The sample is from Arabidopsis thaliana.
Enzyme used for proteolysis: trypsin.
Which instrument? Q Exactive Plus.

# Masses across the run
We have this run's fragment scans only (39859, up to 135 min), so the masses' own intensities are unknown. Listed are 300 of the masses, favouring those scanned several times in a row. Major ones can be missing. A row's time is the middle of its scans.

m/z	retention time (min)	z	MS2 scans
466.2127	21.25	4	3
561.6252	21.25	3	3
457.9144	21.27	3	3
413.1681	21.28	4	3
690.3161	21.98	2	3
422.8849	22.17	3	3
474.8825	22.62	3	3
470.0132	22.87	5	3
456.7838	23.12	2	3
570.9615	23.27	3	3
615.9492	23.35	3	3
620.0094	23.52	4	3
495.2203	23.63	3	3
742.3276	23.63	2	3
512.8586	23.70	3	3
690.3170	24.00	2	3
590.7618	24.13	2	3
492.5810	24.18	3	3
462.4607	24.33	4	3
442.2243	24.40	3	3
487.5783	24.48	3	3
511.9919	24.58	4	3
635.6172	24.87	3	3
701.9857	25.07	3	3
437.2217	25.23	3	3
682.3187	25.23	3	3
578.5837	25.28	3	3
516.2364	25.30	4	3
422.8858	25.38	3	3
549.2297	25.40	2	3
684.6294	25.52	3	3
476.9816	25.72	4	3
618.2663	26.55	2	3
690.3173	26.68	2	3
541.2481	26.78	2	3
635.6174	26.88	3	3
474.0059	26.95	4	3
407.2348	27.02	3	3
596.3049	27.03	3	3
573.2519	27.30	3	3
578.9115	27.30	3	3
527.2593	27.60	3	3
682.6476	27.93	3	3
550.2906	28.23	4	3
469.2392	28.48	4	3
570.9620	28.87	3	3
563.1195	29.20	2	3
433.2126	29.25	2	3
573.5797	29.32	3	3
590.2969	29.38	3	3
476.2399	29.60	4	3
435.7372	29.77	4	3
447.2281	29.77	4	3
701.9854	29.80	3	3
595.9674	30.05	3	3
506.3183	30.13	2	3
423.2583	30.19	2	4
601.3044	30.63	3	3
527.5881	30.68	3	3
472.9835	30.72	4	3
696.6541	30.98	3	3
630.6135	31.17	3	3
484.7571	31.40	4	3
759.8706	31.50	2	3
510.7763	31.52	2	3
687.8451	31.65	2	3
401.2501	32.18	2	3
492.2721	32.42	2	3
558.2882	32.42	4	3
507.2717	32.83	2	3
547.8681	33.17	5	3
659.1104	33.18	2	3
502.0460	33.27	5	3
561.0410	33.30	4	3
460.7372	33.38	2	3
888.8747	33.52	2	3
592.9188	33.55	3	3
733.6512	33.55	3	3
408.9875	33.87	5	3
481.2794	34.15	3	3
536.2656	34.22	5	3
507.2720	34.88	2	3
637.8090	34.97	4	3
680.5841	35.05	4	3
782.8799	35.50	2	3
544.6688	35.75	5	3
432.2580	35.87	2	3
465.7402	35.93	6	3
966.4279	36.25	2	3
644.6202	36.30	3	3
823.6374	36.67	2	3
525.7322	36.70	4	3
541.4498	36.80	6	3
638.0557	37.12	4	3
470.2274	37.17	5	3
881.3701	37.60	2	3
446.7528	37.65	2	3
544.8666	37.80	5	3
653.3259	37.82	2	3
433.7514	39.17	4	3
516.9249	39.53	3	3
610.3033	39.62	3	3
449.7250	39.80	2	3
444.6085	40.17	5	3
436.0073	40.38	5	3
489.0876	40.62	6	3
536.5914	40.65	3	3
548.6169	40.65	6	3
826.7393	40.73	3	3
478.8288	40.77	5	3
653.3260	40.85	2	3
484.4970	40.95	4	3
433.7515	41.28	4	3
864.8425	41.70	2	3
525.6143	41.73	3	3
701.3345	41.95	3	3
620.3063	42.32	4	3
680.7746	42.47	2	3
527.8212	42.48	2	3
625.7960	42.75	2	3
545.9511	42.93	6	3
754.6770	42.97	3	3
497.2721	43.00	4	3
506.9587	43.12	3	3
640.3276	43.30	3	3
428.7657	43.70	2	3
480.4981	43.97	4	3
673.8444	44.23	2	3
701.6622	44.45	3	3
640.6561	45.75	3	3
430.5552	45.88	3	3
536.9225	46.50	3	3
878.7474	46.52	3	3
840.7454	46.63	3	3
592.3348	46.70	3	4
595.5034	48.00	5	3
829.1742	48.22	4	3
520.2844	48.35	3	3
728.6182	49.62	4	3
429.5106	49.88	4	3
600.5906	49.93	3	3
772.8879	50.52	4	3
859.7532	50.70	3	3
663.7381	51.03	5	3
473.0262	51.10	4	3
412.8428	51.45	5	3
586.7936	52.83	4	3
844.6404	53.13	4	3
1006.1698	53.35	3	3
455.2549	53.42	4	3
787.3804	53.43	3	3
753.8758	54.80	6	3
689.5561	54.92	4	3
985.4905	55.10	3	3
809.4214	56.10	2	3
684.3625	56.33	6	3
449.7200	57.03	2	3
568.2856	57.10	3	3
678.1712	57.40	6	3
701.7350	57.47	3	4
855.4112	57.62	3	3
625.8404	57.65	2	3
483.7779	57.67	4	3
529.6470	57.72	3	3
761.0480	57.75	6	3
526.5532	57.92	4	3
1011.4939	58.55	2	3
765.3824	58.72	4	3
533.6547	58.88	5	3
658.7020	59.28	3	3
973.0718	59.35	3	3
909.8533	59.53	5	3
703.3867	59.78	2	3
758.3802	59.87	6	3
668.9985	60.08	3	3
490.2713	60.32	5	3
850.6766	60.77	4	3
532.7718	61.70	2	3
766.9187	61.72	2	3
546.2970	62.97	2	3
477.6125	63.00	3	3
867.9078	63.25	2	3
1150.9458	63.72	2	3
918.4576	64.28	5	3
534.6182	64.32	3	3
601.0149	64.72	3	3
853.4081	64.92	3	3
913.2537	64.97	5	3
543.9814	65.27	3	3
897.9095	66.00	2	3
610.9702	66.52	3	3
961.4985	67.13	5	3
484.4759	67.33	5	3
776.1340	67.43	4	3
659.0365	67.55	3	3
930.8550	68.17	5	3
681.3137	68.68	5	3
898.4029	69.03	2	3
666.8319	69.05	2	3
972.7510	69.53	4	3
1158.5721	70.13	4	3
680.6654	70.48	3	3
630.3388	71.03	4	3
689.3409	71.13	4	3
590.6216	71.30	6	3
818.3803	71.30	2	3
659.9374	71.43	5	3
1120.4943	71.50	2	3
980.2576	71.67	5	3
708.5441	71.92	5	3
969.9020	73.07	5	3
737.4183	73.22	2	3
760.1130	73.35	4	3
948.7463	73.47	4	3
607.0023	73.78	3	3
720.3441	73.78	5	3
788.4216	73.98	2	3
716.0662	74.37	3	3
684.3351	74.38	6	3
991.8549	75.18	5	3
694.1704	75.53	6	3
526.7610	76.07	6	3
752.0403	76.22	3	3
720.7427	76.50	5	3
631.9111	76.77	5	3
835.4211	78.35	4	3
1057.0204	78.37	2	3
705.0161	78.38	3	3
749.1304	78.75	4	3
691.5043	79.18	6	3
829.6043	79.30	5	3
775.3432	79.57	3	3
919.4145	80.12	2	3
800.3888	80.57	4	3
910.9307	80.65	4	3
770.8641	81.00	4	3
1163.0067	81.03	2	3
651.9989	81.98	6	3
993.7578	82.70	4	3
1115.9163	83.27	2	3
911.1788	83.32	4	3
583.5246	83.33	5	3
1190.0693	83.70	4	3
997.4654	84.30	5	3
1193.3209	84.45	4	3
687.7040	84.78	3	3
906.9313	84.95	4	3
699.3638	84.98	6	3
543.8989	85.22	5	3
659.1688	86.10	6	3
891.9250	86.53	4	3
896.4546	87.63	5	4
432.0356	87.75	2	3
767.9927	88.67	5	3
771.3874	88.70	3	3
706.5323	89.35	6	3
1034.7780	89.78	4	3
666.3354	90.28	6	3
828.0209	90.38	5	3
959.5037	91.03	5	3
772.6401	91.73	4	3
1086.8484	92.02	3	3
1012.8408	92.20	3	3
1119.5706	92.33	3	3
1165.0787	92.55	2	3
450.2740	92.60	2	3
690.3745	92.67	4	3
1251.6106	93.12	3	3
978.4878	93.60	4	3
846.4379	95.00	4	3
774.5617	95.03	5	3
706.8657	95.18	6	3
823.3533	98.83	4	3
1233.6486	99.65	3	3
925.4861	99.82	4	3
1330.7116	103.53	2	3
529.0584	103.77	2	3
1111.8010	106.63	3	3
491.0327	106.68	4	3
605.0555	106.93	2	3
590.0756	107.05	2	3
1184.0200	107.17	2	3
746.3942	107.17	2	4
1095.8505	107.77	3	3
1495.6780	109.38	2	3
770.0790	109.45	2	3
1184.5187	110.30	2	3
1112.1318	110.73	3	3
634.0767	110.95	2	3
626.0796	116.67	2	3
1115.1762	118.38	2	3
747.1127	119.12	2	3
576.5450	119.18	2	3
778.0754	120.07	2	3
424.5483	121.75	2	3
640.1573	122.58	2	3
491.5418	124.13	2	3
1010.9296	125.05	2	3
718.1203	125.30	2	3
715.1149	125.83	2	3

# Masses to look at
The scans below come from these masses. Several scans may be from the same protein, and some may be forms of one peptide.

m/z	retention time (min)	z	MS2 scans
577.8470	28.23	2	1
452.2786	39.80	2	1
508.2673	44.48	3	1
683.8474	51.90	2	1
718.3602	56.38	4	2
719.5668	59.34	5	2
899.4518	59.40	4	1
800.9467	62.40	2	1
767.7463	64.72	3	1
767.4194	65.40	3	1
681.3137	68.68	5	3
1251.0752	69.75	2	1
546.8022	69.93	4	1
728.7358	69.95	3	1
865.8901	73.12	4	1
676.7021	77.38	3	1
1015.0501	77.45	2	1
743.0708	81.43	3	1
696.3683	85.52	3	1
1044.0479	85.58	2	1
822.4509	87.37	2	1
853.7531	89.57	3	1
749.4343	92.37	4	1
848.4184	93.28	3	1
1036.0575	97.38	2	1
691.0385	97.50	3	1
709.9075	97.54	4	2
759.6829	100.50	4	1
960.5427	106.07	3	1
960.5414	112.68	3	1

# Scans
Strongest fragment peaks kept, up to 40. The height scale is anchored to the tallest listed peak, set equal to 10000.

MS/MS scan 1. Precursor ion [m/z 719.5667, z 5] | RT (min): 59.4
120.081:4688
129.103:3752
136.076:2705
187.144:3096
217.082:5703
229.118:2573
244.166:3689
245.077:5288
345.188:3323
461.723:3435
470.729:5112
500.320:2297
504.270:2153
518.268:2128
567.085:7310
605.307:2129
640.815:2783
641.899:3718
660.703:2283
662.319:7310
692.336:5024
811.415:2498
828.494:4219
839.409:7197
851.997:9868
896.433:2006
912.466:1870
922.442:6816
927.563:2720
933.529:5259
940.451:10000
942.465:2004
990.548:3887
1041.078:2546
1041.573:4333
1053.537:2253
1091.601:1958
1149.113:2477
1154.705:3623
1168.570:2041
Proposed peptide: STRPYSFTLDEDTTNYGTYVKGGIVTQVKQPK - secure
Protein: Ubiquitin-activating enzyme E1 1 (UBA1, P93028)
Ion assignments:
940.45	b8
852.00	y16++
839.41	b7
922.44	b8-H2O
217.08	int(DT)
245.08	int(DE)
933.53	y17++
470.73	b8++
692.34	b6
120.08	immonium F
1041.57	y19++ isotope
828.49	y7
990.55	y18++
129.10	y1-H2O
641.90	y12++
244.17	y2
461.72	b8-H2O++
345.19	b3
927.56	y8
136.08	immonium Y
229.12	int(LD)
1041.08	y19++
811.42	a7
1149.11	y21++
500.32	y4
660.70	y18+++
1053.54	b9
605.31	b5
518.27	b9-H2O++
1168.57	b10
1091.60	y20++

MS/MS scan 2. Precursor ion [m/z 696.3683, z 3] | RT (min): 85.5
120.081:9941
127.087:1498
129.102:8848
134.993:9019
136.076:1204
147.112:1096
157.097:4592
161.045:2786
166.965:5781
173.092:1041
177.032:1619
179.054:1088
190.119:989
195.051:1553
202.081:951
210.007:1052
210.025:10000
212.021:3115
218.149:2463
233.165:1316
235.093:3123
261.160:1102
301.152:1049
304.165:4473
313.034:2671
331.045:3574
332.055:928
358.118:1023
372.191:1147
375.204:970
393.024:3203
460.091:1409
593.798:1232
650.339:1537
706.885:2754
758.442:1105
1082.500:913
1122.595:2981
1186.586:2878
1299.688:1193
Proposed peptide: [+43.0058]-LFASNVLISGM[+15.9949]HGLGAEIAK - uncertain
Protein: Ubiquitin-activating enzyme E1 1 (UBA1, P93028), if the peptide is right
Ion assignments:
120.08	immonium F
129.10	a1
157.10	b1
304.17	b2
1122.60	y12-CH4SO
1186.59	y12
706.89	y14++
218.15	y2
650.34	y13++
593.80	y12++
1299.69	y13
372.19	int(ASNV)
758.44	y8
147.11	y1
301.15	int(SNV)
375.20	b3

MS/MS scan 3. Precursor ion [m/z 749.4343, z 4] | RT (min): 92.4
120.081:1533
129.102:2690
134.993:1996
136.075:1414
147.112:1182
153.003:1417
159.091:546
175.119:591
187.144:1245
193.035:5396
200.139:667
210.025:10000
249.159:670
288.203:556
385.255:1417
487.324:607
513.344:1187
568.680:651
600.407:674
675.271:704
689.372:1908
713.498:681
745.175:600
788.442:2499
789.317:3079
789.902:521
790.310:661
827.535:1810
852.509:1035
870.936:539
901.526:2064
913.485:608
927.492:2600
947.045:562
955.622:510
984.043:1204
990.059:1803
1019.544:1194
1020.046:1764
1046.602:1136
Proposed peptide: RLFASNVLISGMHGLGAEIAKNLILAGVK at M+2 - probable
Protein: Ubiquitin-activating enzyme E1 1 (UBA1, P93028)
Ion assignments:
129.10	y1-H2O
927.49	b18++
788.44	b7
901.53	b8
689.37	b6
827.54	y8
990.06	y20++
1020.05	b20++ isotope
120.08	immonium F
984.04	b19++
1019.54	b20++
147.11	y1
1046.60	y21++
852.51	y17++
713.50	y7
600.41	y6
568.68	y17+++
487.32	y5
955.62	y9

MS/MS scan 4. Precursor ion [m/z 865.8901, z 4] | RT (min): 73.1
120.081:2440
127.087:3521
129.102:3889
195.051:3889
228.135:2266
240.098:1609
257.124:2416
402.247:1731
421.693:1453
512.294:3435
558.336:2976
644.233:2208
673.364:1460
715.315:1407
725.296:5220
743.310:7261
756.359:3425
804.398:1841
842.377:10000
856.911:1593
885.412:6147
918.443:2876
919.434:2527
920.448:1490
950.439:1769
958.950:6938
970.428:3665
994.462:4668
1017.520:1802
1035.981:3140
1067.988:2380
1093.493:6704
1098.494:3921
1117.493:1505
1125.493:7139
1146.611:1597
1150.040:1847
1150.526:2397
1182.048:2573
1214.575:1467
Proposed peptide: [+43.0058]-GFHGDSVVQQIDM[+15.9949]AFGNSNRQEIDEDLHSR - outside chance
Protein: Ubiquitin-activating enzyme E1 1 (UBA1, P93028), if the peptide is right
Ion assignments:
842.38	b8
743.31	b7
1125.49	y19++
958.95	y16++
1093.49	y19-CH4SO++
885.41	y15++
725.30	b7-H2O
994.46	y17++
1098.49	b10
970.43	b9
512.29	y4
756.36	y6
1035.98	y18-CH4SO++
1182.05	y20++
120.08	immonium F
257.12	int(QQ)
1067.99	y18++
228.14	int(VQ)
1150.04	y20-CH4SO++
950.44	y16-NH3++
421.69	b8++
715.32	a7

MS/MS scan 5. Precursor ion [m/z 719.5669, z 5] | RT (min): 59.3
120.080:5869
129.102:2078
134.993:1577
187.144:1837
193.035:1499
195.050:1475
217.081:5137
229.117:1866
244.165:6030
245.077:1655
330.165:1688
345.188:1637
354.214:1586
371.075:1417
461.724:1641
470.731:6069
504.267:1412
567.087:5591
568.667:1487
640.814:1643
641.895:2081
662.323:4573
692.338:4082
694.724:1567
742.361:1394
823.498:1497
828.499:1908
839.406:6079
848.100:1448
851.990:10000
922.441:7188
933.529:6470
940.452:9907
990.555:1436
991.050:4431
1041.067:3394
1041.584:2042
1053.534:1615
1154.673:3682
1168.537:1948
The same precursor as scan 1 and at about the same time. The peaks in common include scan 1's b9, y2, y7, y12++, y16++, y17++, y18++ and y19++.
Proposed peptide: STRPYSFTLDEDTTNYGTYVKGGIVTQVKQPK - probable
Protein: Ubiquitin-activating enzyme E1 1 (UBA1, P93028)
Ion assignments:
851.99	y16++
940.45	b8
922.44	b8-H2O
933.53	y17++
839.41	b7
470.73	b8++
244.17	y2
120.08	immonium F
217.08	int(DT)
692.34	b6
1154.67	y11
1041.07	y19++
641.90	y12++
129.10	y1-H2O
828.50	y7
229.12	int(LD)
330.17	int(TLD)
245.08	int(DE)
461.72	b8-H2O++
345.19	b3
1053.53	b9
354.21	y3-H2O
823.50	y15++
990.56	y18++

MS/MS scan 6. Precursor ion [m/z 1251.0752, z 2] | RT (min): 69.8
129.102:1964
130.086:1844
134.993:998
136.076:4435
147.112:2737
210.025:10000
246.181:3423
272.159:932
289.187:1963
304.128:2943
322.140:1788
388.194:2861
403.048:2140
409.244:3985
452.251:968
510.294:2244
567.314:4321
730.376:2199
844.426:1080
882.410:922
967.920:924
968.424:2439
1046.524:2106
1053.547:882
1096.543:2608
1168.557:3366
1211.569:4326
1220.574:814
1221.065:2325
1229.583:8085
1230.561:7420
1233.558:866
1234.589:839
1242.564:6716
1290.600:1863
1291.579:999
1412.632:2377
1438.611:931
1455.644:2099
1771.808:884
Proposed peptide: [+43.0058]-STRPYSFTLDEDTTNYGTYVK - uncertain
Protein: Ubiquitin-activating enzyme E1 1 (UBA1, P93028), if the peptide is right
Ion assignments:
1242.56	precursor-NH3++
136.08	immonium Y
1211.57	b10
567.31	y5
409.24	y3
246.18	y2
304.13	int(YGT-H2O)
388.19	b3
147.11	y1
1096.54	b9
510.29	y4
730.38	y6
1046.52	y9
1455.64	b12
129.10	y1-H2O
1290.60	y11
130.09	y1-NH3
322.14	int(YGT)
844.43	y7
1438.61	b12-NH3
967.92	b16++
882.41	b7

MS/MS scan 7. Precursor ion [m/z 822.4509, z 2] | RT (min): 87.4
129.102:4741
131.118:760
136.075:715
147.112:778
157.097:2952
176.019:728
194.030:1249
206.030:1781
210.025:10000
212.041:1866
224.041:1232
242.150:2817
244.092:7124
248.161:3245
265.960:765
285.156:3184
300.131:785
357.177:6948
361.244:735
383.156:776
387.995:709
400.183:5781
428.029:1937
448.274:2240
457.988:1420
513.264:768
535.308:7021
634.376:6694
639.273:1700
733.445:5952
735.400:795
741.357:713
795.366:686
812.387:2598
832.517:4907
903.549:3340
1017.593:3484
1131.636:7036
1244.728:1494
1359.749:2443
Proposed peptide: [+43.0058]-LQDLNNAVVVSSLTK - probable
Protein: Ubiquitin-activating enzyme E1 1 (UBA1, P93028)
Ion assignments:
244.09	int(QD)
1131.64	y11
535.31	y5
357.18	int(QDL)
634.38	y6
733.45	y7
400.18	b3
832.52	y8
129.10	a1
1017.59	y10
903.55	y9
248.16	y2
285.16	b2
157.10	b1
812.39	b7
1359.75	y13
448.27	y4
1244.73	y12
735.40	y14-H2O++
300.13	int(NNA)
147.11	y1
383.16	b3-NH3
513.26	b4
361.24	y3
741.36	b6
795.37	b7-NH3

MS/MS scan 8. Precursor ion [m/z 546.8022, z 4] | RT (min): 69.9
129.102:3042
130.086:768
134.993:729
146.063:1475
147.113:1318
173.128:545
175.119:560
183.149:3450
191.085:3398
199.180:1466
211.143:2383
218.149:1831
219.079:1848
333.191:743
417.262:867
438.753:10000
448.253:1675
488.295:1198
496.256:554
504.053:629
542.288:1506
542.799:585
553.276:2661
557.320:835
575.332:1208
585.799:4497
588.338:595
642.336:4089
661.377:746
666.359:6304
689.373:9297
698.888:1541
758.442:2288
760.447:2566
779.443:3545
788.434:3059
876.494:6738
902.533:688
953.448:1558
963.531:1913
Proposed peptide: RLFASNVLISGMHGLGAEIAK - secure
Protein: Ubiquitin-activating enzyme E1 1 (UBA1, P93028)
Ion assignments:
689.37	b6
585.80	y12++
642.34	y13++
788.43	b7
129.10	y1-H2O
760.45	a7
758.44	y8
218.15	y2
448.25	y9++
698.89	y14++
542.29	y11++
147.11	y1
575.33	b5
488.30	b4
417.26	b3
557.32	b5-H2O
130.09	y1-NH3
661.38	a6
588.34	y6

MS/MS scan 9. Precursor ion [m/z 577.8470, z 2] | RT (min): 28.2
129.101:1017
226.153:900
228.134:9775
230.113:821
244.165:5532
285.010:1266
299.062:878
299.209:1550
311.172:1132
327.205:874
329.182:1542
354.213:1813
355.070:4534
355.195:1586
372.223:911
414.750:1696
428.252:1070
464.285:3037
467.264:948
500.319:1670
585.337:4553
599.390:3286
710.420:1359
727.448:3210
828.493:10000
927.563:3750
Relative to scan 1, the neutral mass is about 2439.12 Da lighter. Shared peaks include that scan's y2, y4, y7 and y8.
Proposed peptide: GGIVTQVKQPK - secure
Protein: Ubiquitin-activating enzyme E1 1 (UBA1, P93028) (or a close relative)
Ion assignments:
828.49	y7
228.13	b3
244.17	y2
927.56	y8
599.39	y5
727.45	y6
464.29	y8++
354.21	y3-H2O
414.75	y7++
500.32	y4
355.20	y3-NH3
299.21	a4
329.18	int(VTQ)
710.42	y6-NH3
311.17	int(VTQ-H2O)
428.25	b5
129.10	y1-H2O
372.22	y3
226.15	y2-H2O
327.21	b4
230.11	int(TQ)

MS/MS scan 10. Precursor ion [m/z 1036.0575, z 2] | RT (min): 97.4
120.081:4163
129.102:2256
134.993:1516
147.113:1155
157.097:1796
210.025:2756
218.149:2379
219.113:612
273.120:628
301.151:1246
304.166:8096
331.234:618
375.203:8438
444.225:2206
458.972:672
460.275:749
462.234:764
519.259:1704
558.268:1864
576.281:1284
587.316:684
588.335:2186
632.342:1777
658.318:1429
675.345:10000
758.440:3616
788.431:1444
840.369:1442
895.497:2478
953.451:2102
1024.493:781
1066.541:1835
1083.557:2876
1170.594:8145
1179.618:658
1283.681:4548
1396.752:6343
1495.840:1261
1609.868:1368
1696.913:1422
Against scan 8, this peptide measures about 113.08 Da lighter. Shared peaks include scan 8's y1, y2, y6 and y8. Moved by the same mass: scan 8's b6 to 576.28 (b5 here), b7 to 675.35 (b6 here).
Proposed peptide: [+43.0058]-LFASNVLISGMHGLGAEIAK - probable
Protein: Ubiquitin-activating enzyme E1 1 (UBA1, P93028)
Ion assignments:
675.35	b6
375.20	b3
1170.59	y12
304.17	b2
1396.75	y14
1283.68	y13
120.08	immonium F
758.44	y8
1083.56	y11
895.50	y9
218.15	y2
129.10	a1
444.23	b4-H2O
588.34	y6
558.27	b5-H2O
1066.54	y11-NH3
157.10	b1
788.43	b7
658.32	b6-NH3
1696.91	y17
1609.87	y16
576.28	b5
1495.84	y15
301.15	int(SNV)
147.11	y1
462.23	b4
460.28	y4
273.12	int(ASN)
331.23	y3
219.11	int(FA)

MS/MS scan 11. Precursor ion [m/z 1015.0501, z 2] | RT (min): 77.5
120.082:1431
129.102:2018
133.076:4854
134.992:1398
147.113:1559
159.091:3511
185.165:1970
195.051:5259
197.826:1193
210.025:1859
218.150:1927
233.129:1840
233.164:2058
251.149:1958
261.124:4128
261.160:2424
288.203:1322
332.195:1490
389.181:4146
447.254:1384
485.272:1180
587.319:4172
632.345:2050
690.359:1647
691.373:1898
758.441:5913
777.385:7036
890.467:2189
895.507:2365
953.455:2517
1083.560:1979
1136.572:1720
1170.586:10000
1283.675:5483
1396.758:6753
Proposed peptide: LFASNVLISGMHGLGAEIAK at M+1 - secure
Protein: Ubiquitin-activating enzyme E1 1 (UBA1, P93028)
Ion assignments:
1170.59	y12
1396.76	y14
758.44	y8
1283.68	y13
389.18	int(ISGM)
261.16	b2
895.51	y9
233.16	a2
632.35	b6
129.10	y1-H2O
1083.56	y11
218.15	y2
147.11	y1
332.20	b3
120.08	immonium F

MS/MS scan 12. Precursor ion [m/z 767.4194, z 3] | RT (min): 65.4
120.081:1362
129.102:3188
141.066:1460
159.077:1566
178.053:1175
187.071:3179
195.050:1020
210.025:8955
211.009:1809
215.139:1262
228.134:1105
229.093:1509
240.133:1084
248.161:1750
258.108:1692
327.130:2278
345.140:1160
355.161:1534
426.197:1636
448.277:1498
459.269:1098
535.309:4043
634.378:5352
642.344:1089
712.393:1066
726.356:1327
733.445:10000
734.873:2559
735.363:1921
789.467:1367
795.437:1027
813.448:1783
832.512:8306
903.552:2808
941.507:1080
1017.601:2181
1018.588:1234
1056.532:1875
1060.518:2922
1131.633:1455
Compared with scan 7, the neutral mass is about 656.35 Da heavier. Shared peaks include that scan's y4, y5, y6, y7, y8, y9, y10 and y11. Shifted by that mass: that scan's b1 to 813.45 (b8 here), b2 to 941.51 (b9 here), b3 to 1056.53 (b10 here).
Proposed peptide: ADASVQKLQDLNNAVVVSSLTK - secure
Protein: Ubiquitin-activating enzyme E1 1 (UBA1, P93028)
Ion assignments:
733.45	y7
832.51	y8
634.38	y6
535.31	y5
129.10	y1-H2O
187.07	b2
903.55	y9
734.87	b14++
327.13	b4-H2O
1017.60	y10
1056.53	b10
813.45	b8
248.16	y2
258.11	b3
426.20	b5-H2O
159.08	a2
229.09	int(NN)
448.28	y4
1131.63	y11
726.36	b14-NH3++
215.14	int(LT)
345.14	b4
228.13	int(VQ)
941.51	b9
795.44	b8-H2O

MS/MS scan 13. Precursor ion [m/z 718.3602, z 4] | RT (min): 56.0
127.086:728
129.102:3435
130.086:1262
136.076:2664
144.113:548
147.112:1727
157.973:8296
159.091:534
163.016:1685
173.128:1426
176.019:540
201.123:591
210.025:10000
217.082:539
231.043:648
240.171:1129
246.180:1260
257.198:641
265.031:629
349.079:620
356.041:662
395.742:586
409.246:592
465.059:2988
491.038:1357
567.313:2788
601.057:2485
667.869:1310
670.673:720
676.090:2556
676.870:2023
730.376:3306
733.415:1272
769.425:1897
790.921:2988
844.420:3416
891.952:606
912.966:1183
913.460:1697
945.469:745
Proposed peptide: [+43.0058]-KIKSTRPYSFTLDEDTTNYGTYVK - uncertain; or KIK[+43.0058]STRPYSFTLDEDTTNYGTYVK - outside chance; or K[+43.0058]IKSTRPYSFTLDEDTTNYGTYVK - outside chance
These differ only in where the modification sits.
Protein: Ubiquitin-activating enzyme E1 1 (UBA1, P93028), if the peptide is right
Ion assignments for the first candidate:
129.10	y1-H2O
844.42	y7
730.38	y6
790.92	b13++
567.31	y5
136.08	immonium Y
676.87	b11++
147.11	y1
913.46	b15++ isotope
667.87	b11-H2O++
733.42	b12++
130.09	y1-NH3
246.18	y2
912.97	b15++
945.47	y8
257.20	a2
409.25	y3
201.12	b5+++
144.11	a1

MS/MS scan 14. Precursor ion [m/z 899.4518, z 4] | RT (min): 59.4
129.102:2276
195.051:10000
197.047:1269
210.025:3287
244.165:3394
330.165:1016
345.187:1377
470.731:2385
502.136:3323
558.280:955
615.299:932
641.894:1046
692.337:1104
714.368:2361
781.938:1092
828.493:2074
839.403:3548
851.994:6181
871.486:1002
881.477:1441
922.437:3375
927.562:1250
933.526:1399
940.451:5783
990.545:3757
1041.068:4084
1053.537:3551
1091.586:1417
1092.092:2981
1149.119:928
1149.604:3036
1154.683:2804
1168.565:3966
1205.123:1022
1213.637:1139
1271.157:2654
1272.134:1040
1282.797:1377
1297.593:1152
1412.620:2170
Relative to scan 5, this peptide measures about 0.98 Da heavier. The peaks in common include scan 5's b8++, b9, y2, y7, y11, y12++, y16++ and y17++.
Proposed peptide: STRPYSFTLDEDTTN[+0.9840]YGTYVKGGIVTQVKQPK - uncertain; or STRPYSFTLDEDTTNYGTYVKGGIVTQVKQPK at M+1 - outside chance
The extra dalton could be deamidation or an isotope peak.
Protein: Ubiquitin-activating enzyme E1 1 (UBA1, P93028)
Ion assignments for the first candidate:
851.99	y16++
940.45	b8
1168.57	b10
1053.54	b9
839.40	b7
244.17	y2
922.44	b8-H2O
1149.60	y21++
1092.09	y20++
1154.68	y11
470.73	b8++
129.10	y1-H2O
1412.62	b12
828.49	y7
933.53	y17++
345.19	b3
927.56	y8
1297.59	b11
692.34	b6
641.89	y12++
1205.12	y22-H2O++
330.17	int(TLD)

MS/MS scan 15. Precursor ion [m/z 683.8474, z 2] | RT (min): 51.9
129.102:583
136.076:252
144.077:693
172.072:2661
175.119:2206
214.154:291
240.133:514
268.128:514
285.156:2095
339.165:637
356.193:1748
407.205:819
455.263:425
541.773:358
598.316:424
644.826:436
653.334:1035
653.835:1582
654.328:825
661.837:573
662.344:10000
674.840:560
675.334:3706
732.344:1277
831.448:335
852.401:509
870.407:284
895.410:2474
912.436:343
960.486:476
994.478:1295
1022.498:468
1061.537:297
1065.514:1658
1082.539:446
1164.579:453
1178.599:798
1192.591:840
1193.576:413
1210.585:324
Proposed peptide: [+43.0058]-QLAVYGRETMR - probable
Protein: Ubiquitin-activating enzyme E1 1 (UBA1, P93028) (or a close relative)
Ion assignments:
172.07	b1
895.41	y7-NH3
175.12	y1
285.16	b2
356.19	b3
1065.51	y9-NH3
994.48	y8-NH3
732.34	y6-NH3
407.21	y3
1178.60	y10-NH3
144.08	a1
339.17	b3-NH3
674.84	precursor-H2O++
268.13	b2-NH3
960.49	b8
1082.54	y9
455.26	b4
598.32	y10++
541.77	y9++
912.44	y7
831.45	b7
1061.54	b9
136.08	immonium Y

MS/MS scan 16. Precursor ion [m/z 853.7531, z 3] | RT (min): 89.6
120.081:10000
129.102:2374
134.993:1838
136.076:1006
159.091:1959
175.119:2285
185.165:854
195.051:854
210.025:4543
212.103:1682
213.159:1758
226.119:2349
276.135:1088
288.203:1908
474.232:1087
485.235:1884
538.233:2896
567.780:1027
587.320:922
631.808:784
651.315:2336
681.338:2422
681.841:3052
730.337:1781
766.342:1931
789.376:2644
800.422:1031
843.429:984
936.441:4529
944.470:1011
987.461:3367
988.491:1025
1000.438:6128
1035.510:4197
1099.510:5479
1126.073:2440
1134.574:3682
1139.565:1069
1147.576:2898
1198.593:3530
Proposed peptide: [+43.0058]-SLNKEDLSGFQVVVFSDISM[+15.9949]ER - probable
Protein: Ubiquitin-activating enzyme E1 1 (UBA1, P93028)
Ion assignments:
120.08	immonium F
1000.44	y8
1099.51	y9
936.44	y8-CH4SO
1035.51	y9-CH4SO
1198.59	y10
987.46	b9
681.84	b12++ isotope
538.23	y4
789.38	y7-CH4SO
681.34	b12++
226.12	b2-H2O
651.32	y5
175.12	y1
766.34	y6
485.24	b9-H2O++
730.34	b6
276.14	int(FQ)
474.23	y4-CH4SO
567.78	b10++
843.43	b7
587.32	y5-CH4SO
631.81	b11++

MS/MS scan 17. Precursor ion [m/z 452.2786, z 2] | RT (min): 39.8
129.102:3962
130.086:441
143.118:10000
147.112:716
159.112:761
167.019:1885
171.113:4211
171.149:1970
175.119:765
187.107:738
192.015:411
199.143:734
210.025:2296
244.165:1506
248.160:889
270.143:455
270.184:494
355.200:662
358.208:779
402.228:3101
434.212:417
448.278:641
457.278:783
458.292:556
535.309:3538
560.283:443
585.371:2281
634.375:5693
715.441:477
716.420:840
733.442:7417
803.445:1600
Against scan 12, the neutral mass is about 1396.69 Da lighter. Recurring here: scan 12's y2, y4, y5, y6 and y7.
Proposed peptide: AVVVSSLTK - secure
Protein: Ubiquitin-activating enzyme E1 1 (UBA1, P93028)
Ion assignments:
143.12	a2
733.44	y7
634.38	y6
171.11	b2
129.10	y1-H2O
535.31	y5
171.15	int(VV-CO)
248.16	y2
716.42	y7-NH3
159.11	int(VS-CO)
187.11	int(VS)
199.14	int(VV)
147.11	y1
448.28	y4
270.18	b3
715.44	y7-H2O
130.09	y1-NH3

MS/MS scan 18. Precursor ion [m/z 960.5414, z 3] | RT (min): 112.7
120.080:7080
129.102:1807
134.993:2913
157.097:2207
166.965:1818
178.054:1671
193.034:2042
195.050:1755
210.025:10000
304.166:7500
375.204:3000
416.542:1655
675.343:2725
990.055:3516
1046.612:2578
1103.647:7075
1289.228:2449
Proposed peptide: [+43.0058]-LFASNVLISGMHGLGAEIAKNLILAGVK - outside chance
Protein: Ubiquitin-activating enzyme E1 1 (UBA1, P93028), if the peptide is right
Ion assignments:
304.17	b2
120.08	immonium F
990.06	y20++
375.20	b3
675.34	b6
1046.61	y21++
1289.23	b25++
157.10	b1
129.10	a1

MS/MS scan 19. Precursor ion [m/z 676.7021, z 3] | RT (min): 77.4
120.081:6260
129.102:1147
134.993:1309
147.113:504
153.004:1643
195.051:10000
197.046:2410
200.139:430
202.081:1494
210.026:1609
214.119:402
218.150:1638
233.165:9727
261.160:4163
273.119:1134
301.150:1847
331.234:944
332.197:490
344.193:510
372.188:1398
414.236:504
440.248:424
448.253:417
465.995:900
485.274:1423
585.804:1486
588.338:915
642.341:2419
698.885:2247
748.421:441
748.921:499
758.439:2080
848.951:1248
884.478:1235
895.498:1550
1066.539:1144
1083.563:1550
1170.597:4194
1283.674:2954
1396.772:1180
Compared with scan 10, this peptide measures about 43.02 Da lighter. The peaks in common include that scan's y3, y6, y8, y9, y11, y12, y13 and y14. Shifted by that mass: that scan's b3 to 332.20.
Proposed peptide: LFASNVLISGMHGLGAEIAK - secure
Protein: Ubiquitin-activating enzyme E1 1 (UBA1, P93028)
Ion assignments:
233.17	a2
120.08	immonium F
1170.60	y12
261.16	b2
1283.67	y13
642.34	y13++
698.89	y14++
758.44	y8
301.15	int(SNV)
218.15	y2
895.50	y9
1083.56	y11
202.08	int(SN)
585.80	y12++
372.19	int(ASNV)
848.95	y17++
884.48	y18++
1396.77	y14
129.10	y1-H2O
1066.54	y11-NH3
273.12	int(ASN)
331.23	y3
588.34	y6
147.11	y1
414.24	int(SNVL)
748.92	y15++ isotope
332.20	b3
748.42	y15++
200.14	y2-H2O
448.25	y9++
214.12	int(NV)

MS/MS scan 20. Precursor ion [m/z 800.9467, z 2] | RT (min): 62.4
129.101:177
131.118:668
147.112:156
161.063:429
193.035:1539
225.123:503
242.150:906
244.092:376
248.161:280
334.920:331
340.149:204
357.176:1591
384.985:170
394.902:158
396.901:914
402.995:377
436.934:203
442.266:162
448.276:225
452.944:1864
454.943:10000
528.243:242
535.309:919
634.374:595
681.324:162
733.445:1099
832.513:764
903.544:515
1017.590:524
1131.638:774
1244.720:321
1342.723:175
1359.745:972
Compared with scan 7, the neutral mass is about 43.01 Da lighter. The peaks in common include scan 7's y6, y7, y8, y9, y10, y11, y12 and y13. Shifted by that mass: scan 7's b2 to 242.15, b3 to 357.18.
Proposed peptide: LQDLNNAVVVSSLTK - secure
Protein: Ubiquitin-activating enzyme E1 1 (UBA1, P93028)
Ion assignments:
357.18	b3
733.45	y7
1359.75	y13
535.31	y5
242.15	b2
1131.64	y11
832.51	y8
634.37	y6
1017.59	y10
903.54	y9
225.12	b2-NH3
1244.72	y12
248.16	y2
448.28	y4
340.15	b3-NH3
129.10	y1-H2O
1342.72	y13-NH3
681.32	b6-NH3
147.11	y1

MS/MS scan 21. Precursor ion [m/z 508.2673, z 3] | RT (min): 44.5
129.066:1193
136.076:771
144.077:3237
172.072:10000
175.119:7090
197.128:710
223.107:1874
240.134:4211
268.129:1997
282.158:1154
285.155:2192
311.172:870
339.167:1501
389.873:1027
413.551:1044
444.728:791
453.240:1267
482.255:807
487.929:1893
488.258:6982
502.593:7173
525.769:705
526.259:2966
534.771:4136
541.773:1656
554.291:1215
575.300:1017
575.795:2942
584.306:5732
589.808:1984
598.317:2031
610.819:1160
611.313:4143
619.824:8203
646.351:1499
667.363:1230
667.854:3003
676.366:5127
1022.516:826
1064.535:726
Relative to scan 15, this peptide measures about 156.10 Da heavier. The peaks in common include scan 15's b1, b2 and y1. Moved by the same mass, divided by the ion's charge: scan 15's y9++ to 619.82 (y10++ here), y10++ to 676.37 (y11++ here).
Proposed peptide: [+43.0058]-QLAVYGRETMRR - favoured
Protein: Ubiquitin-activating enzyme E1 1 (UBA1, P93028), if the peptide is right
Ion assignments:
172.07	b1
619.82	y10++
502.59	precursor-NH3+++
175.12	y1
584.31	y9++
676.37	y11++
611.31	y10-NH3++
534.77	y8++
144.08	a1
667.85	y11-NH3++
526.26	y8-NH3++
575.80	y9-NH3++
285.16	b2
268.13	b2-NH3
339.17	b3-NH3
453.24	y7++
667.36	y11-H2O++
610.82	y10-H2O++
282.16	y4++
413.55	y10+++
389.87	y9+++
575.30	y9-H2O++
444.73	y7-NH3++
136.08	immonium Y
525.77	y8-H2O++

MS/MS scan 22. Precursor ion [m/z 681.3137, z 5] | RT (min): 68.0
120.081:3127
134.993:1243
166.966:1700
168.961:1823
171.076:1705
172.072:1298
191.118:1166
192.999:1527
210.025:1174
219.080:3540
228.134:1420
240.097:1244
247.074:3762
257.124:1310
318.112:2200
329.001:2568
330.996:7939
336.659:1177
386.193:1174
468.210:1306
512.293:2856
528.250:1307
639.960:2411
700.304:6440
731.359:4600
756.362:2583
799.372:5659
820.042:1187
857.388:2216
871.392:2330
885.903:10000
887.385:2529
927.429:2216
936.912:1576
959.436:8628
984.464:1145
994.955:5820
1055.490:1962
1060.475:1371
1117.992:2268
Proposed peptide: GFHGDSVVQQIDMAFGN[+0.9840]SNRQEIDEDLHSR - uncertain; or GFHGDSVVQQIDMAFGNSN[+0.9840]RQEIDEDLHSR - uncertain
These differ only in where the modification sits.
Protein: Ubiquitin-activating enzyme E1 1 (UBA1, P93028)
Ion assignments for the first candidate:
885.90	y15++
959.44	y16++
700.30	b7
994.96	y17++
799.37	b8
247.07	int(DM)
219.08	int(DM-CO)
120.08	immonium F
512.29	y4
756.36	y6
639.96	y16+++
871.39	y7
1117.99	y19++
857.39	y14++
927.43	b9
318.11	int(DMA)
1055.49	b10
228.13	int(VQ)
1060.48	y18++
257.12	int(QQ)
528.25	b10++
984.46	y8

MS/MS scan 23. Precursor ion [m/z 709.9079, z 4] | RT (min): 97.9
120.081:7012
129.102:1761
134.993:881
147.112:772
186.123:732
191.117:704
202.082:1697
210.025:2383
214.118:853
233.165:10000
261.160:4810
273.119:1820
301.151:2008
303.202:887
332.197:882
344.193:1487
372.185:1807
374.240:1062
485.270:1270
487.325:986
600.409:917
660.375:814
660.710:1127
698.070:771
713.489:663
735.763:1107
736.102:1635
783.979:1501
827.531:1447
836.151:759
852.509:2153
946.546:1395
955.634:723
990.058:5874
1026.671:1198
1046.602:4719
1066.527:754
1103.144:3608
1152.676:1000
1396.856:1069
Compared with scan 19, this peptide measures about 808.52 Da heavier. The peaks in common include scan 19's b2, b3 and y1. Moved by the same mass, divided by the ion's charge: scan 19's y2 to 1026.67 (y10 here), y6 to 1396.86 (y14 here), y9++ to 852.51 (y17++ here), y12++ to 990.06 (y20++ here), y13++ to 1046.60 (y21++ here).
Proposed peptide: LFASNVLISGMHGLGAEIAKNLILAGVK - secure
Protein: Ubiquitin-activating enzyme E1 1 (UBA1, P93028)
Ion assignments:
233.17	a2
120.08	immonium F
990.06	y20++
261.16	b2
1046.60	y21++
1103.14	y22++
852.51	y17++
301.15	int(SNV)
273.12	int(ASN)
372.19	int(ASNV)
129.10	y1-H2O
202.08	int(SN)
736.10	y22+++ isotope
783.98	y16++
827.53	y8
946.55	y19++
1026.67	y10
660.71	y20+++ isotope
735.76	y22+++
1396.86	y14
374.24	y4
1152.68	y23++
487.33	y5
600.41	y6
303.20	y3
332.20	b3
214.12	int(NV)
660.38	y20+++
147.11	y1
698.07	y21+++
186.12	int(NV-CO)
955.63	y9
713.49	y7

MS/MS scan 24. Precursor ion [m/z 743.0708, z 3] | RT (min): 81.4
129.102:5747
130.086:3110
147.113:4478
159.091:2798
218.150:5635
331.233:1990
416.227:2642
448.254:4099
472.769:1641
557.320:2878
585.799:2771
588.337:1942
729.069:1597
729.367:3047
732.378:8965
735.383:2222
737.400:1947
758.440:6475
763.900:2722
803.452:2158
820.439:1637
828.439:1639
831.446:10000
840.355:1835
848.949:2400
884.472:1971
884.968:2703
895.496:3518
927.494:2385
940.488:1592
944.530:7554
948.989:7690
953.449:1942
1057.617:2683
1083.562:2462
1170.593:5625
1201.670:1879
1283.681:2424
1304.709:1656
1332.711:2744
Proposed peptide: unidentified

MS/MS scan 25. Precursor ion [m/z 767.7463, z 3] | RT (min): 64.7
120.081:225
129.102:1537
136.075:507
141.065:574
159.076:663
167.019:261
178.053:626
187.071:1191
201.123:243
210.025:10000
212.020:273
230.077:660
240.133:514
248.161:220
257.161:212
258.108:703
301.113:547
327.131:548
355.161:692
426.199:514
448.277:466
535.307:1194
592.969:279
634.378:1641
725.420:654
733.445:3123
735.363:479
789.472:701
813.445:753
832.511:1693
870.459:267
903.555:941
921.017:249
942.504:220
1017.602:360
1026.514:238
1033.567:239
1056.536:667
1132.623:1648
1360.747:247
Relative to scan 12, this peptide measures about 0.98 Da heavier. Recurring here: that scan's y2, y4, y5, y6, y7, y8, y9 and y10. Shifted by that mass, divided by the ion's charge: scan 12's b14++ to 735.36, y11 to 1132.62.
Proposed peptide: ADASVQKLQDLN[+0.9840]NAVVVSSLTK - probable; or ADASVQKLQDLNN[+0.9840]AVVVSSLTK - outside chance
These differ only in where the modification sits.
Protein: Ubiquitin-activating enzyme E1 1 (UBA1, P93028)
Ion assignments for the first candidate:
733.45	y7
832.51	y8
1132.62	y11
634.38	y6
129.10	y1-H2O
535.31	y5
187.07	b2
903.56	y9
813.45	b8
258.11	b3
1056.54	b10
159.08	a2
230.08	int(N[+0.9840]N)
327.13	b4-H2O
301.11	int(N[+0.9840]NA)
426.20	b5-H2O
735.36	b14++
448.28	y4
1017.60	y10
921.02	y17-NH3++
1360.75	y13
201.12	int(SL)
248.16	y2
257.16	int(QK)

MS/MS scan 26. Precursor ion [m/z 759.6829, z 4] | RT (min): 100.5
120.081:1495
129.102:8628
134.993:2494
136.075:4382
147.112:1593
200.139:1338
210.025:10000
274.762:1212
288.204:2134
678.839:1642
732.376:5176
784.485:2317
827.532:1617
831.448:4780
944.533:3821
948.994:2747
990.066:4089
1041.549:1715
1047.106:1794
Proposed peptide: [+43.0058]-RLFASNVLISGMHGLGAEIAKNLILAGVK - outside chance
Protein: Ubiquitin-activating enzyme E1 1 (UBA1, P93028), if the peptide is right
Ion assignments:
129.10	y1-H2O
732.38	b6
831.45	b7
990.07	y20++
944.53	b8
948.99	b18++
827.53	y8
147.11	y1
120.08	immonium F
200.14	int(AK)

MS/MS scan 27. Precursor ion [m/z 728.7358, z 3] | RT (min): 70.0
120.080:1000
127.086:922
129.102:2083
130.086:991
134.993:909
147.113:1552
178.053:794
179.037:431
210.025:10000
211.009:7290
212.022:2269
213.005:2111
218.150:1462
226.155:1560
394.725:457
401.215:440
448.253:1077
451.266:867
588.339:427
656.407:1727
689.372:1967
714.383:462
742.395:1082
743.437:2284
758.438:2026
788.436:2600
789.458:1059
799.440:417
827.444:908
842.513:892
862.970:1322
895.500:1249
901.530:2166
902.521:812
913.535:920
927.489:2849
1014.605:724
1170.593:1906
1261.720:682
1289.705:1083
Same neutral mass as scan 8, at another charge and at about the same time. Recurring here: scan 8's b6, b7, y1, y2, y6, y8 and y9++.
Proposed peptide: RLFASNVLISGMHGLGAEIAK - secure
Protein: Ubiquitin-activating enzyme E1 1 (UBA1, P93028)
Ion assignments:
927.49	b18++
788.44	b7
901.53	b8
129.10	y1-H2O
758.44	y8
689.37	b6
1170.59	y12
147.11	y1
218.15	y2
862.97	b17++
895.50	y9
1289.71	b12
742.40	b14++
448.25	y9++
120.08	immonium F
130.09	y1-NH3
127.09	b2-NH3++
827.44	b16++
451.27	b8++
1014.61	b9
394.73	b7++
588.34	y6

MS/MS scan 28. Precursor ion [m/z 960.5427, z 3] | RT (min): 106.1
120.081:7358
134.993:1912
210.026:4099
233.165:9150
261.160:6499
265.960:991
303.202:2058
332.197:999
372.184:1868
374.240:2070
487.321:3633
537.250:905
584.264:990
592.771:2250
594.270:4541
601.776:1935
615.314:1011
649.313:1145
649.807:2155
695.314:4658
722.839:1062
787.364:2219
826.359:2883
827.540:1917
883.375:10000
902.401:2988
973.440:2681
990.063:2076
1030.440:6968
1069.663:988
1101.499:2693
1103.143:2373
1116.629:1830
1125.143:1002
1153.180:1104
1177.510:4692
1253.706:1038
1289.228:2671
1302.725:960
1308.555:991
Proposed peptide: no confident match

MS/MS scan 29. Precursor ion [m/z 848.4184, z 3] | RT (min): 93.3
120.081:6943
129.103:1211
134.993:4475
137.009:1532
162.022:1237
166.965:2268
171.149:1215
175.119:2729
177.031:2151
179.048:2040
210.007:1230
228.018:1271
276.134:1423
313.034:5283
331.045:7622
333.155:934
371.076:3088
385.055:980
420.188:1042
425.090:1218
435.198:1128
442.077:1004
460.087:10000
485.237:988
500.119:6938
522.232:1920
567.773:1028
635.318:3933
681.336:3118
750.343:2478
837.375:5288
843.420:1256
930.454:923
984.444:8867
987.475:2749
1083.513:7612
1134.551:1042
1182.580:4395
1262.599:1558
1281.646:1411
Relative to scan 16, the neutral mass is about 16.00 Da lighter. The peaks in common include that scan's b7, b9, b10++, b12++ and y1. Shifted by that mass: scan 16's y4 to 522.23, y5 to 635.32, y6 to 750.34, y8 to 984.44, y9 to 1083.51.
Proposed peptide: [+43.0058]-SLNKEDLSGFQVVVFSDISMER - favoured; or SLNK[+43.0058]EDLSGFQVVVFSDISMER - outside chance
These differ only in where the modification sits.
Protein: Ubiquitin-activating enzyme E1 1 (UBA1, P93028), if the peptide is right
Ion assignments for the first candidate:
984.44	y8
1083.51	y9
120.08	immonium F
837.38	y7
1182.58	y10
635.32	y5
681.34	b12++
987.48	b9
175.12	y1
750.34	y6
522.23	y4
1262.60	b11
276.13	int(FQ)
1281.65	y11
843.42	b7
435.20	y3
420.19	int(SGFQ)
1134.55	b10
567.77	b10++
485.24	b9-H2O++
333.16	int(GFQ)
930.45	b8

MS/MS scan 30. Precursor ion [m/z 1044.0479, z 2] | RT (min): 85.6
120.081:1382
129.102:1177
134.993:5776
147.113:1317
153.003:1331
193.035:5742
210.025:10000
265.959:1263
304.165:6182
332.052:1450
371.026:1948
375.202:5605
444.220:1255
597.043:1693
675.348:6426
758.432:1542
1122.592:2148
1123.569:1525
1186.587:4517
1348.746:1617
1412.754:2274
Proposed peptide: [+43.0058]-LFASNVLISGM[+15.9949]HGLGAEIAK - uncertain
Protein: Ubiquitin-activating enzyme E1 1 (UBA1, P93028), if the peptide is right
Ion assignments:
675.35	b6
304.17	b2
375.20	b3
1186.59	y12
1412.75	y14
1122.59	y12-CH4SO
758.43	y8
120.08	immonium F
147.11	y1
444.22	b4-H2O
129.10	a1

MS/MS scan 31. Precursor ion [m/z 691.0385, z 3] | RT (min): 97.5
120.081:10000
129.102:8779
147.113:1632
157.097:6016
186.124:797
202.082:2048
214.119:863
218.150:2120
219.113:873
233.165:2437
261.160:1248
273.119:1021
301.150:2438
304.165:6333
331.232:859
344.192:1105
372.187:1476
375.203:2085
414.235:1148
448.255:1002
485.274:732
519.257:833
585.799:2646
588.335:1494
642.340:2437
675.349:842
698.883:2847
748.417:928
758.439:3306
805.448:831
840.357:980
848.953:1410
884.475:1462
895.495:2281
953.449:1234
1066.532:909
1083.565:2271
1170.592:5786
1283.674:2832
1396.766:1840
The same neutral mass as scan 10, at another charge and at about the same time. The peaks in common include that scan's y3, y6, y8, y9, y11, y12, y13 and y14.
Proposed peptide: [+43.0058]-LFASNVLISGMHGLGAEIAK - probable
Protein: Ubiquitin-activating enzyme E1 1 (UBA1, P93028)
Ion assignments:
120.08	immonium F
129.10	a1
304.17	b2
157.10	b1
1170.59	y12
758.44	y8
698.88	y14++
1283.67	y13
585.80	y12++
301.15	int(SNV)
642.34	y13++
895.50	y9
1083.57	y11
218.15	y2
375.20	b3
202.08	int(SN)
1396.77	y14
147.11	y1
588.34	y6
372.19	int(ASNV)
884.48	y18++
848.95	y17++
414.24	int(SNVL)
273.12	int(ASN)
448.26	y9++
748.42	y15++
1066.53	y11-NH3
219.11	int(FA)
214.12	int(NV)
331.23	y3
675.35	b6
805.45	y16++
186.12	int(NV-CO)

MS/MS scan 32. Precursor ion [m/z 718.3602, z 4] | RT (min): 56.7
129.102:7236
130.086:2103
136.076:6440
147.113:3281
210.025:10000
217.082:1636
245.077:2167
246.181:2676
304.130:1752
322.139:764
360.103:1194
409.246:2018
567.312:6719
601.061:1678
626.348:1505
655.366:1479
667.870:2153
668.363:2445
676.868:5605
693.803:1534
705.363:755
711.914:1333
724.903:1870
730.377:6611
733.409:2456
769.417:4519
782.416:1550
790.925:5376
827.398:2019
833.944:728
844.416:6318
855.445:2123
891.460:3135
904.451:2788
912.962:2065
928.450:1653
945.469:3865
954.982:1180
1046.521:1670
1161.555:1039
Proposed peptide: KIK[+43.0058]STRPYSFTLDEDTTNYGTYVK - uncertain; or [+43.0058]-KIKSTRPYSFTLDEDTTNYGTYVK - outside chance; or K[+43.0058]IKSTRPYSFTLDEDTTNYGTYVK - outside chance
These differ only in where the modification sits.
Protein: Ubiquitin-activating enzyme E1 1 (UBA1, P93028)
Ion assignments for the first candidate:
129.10	y1-H2O
567.31	y5
730.38	y6
136.08	immonium Y
844.42	y7
676.87	b11++
790.93	b13++
945.47	y8
147.11	y1
904.45	b15-NH3++
246.18	y2
733.41	b12++
668.36	b11-NH3++
245.08	int(DE)
667.87	b11-H2O++
855.45	b14++
130.09	y1-NH3
912.96	b15++
827.40	y7-NH3
409.25	y3
724.90	b12-NH3++
304.13	int(YGT-H2O)
1046.52	y9
928.45	y8-NH3
217.08	int(DT)
782.42	b13-NH3++
626.35	b10++
360.10	int(DED)
954.98	b16-NH3++
1161.56	y10
322.14	int(YGT)

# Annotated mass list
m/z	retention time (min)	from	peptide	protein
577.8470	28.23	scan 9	GGIVTQVKQPK	UBA1 (or a close relative)
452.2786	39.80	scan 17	AVVVSSLTK	UBA1
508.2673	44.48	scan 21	[+43.0058]-QLAVYGRETMRR (uncertain)	UBA1, if the peptide is right
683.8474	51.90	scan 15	[+43.0058]-QLAVYGRETMR	UBA1 (or a close relative)
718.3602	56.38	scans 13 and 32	KIK[+43.0058]STRPYSFTLDEDTTNYGTYVK (site uncertain)	UBA1
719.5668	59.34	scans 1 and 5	STRPYSFTLDEDTTNYGTYVKGGIVTQVKQPK	UBA1
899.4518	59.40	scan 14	STRPYSFTLDEDTTN[+0.9840]YGTYVKGGIVTQVKQPK (uncertain)	UBA1
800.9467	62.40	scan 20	LQDLNNAVVVSSLTK	UBA1
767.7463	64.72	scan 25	ADASVQKLQDLN[+0.9840]NAVVVSSLTK (site uncertain)	UBA1
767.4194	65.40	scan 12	ADASVQKLQDLNNAVVVSSLTK	UBA1
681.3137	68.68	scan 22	GFHGDSVVQQIDMAFGN[+0.9840]SNRQEIDEDLHSR (site uncertain)	UBA1
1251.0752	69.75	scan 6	[+43.0058]-STRPYSFTLDEDTTNYGTYVK (uncertain)	UBA1, if the peptide is right
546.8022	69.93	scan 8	RLFASNVLISGMHGLGAEIAK	UBA1
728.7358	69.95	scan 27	RLFASNVLISGMHGLGAEIAK	UBA1
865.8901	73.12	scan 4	[+43.0058]-GFHGDSVVQQIDM[+15.9949]AFGNSNRQEIDEDLHSR (only a guess)	UBA1, if the peptide is right
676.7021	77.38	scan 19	LFASNVLISGMHGLGAEIAK	UBA1
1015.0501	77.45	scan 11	LFASNVLISGMHGLGAEIAK at M+1	UBA1
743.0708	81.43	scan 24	unknown	-
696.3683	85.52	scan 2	[+43.0058]-LFASNVLISGM[+15.9949]HGLGAEIAK (only a guess)	UBA1, if the peptide is right
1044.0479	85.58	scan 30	[+43.0058]-LFASNVLISGM[+15.9949]HGLGAEIAK (only a guess)	UBA1, if the peptide is right
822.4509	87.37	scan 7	[+43.0058]-LQDLNNAVVVSSLTK	UBA1
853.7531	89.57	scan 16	[+43.0058]-SLNKEDLSGFQVVVFSDISM[+15.9949]ER	UBA1
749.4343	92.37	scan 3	RLFASNVLISGMHGLGAEIAKNLILAGVK at M+2	UBA1
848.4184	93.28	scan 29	[+43.0058]-SLNKEDLSGFQVVVFSDISMER (uncertain)	UBA1, if the peptide is right
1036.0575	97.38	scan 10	[+43.0058]-LFASNVLISGMHGLGAEIAK	UBA1
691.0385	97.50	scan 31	[+43.0058]-LFASNVLISGMHGLGAEIAK	UBA1
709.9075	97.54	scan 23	LFASNVLISGMHGLGAEIAKNLILAGVK	UBA1
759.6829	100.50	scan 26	[+43.0058]-RLFASNVLISGMHGLGAEIAKNLILAGVK (only a guess)	UBA1, if the peptide is right
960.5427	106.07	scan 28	unknown	-
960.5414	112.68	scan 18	[+43.0058]-LFASNVLISGMHGLGAEIAKNLILAGVK (only a guess)	UBA1, if the peptide is right

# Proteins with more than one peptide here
- Scans 1, 3, 5, 7, 8, 9, 10, 11, 12, 14, 15, 16, 17, 19, 20, 22, 23, 25, 27, 31 and 32: 13 peptides of Ubiquitin-activating enzyme E1 1 (UBA1, P93028). These scans cover residues 51-120, 151-194 and 291-325 of its 1080 residues. 2 of the peptides could also come from a close relative. Scans 2, 4, 6, 13, 18, 21, 26, 29 and 30 may belong here too.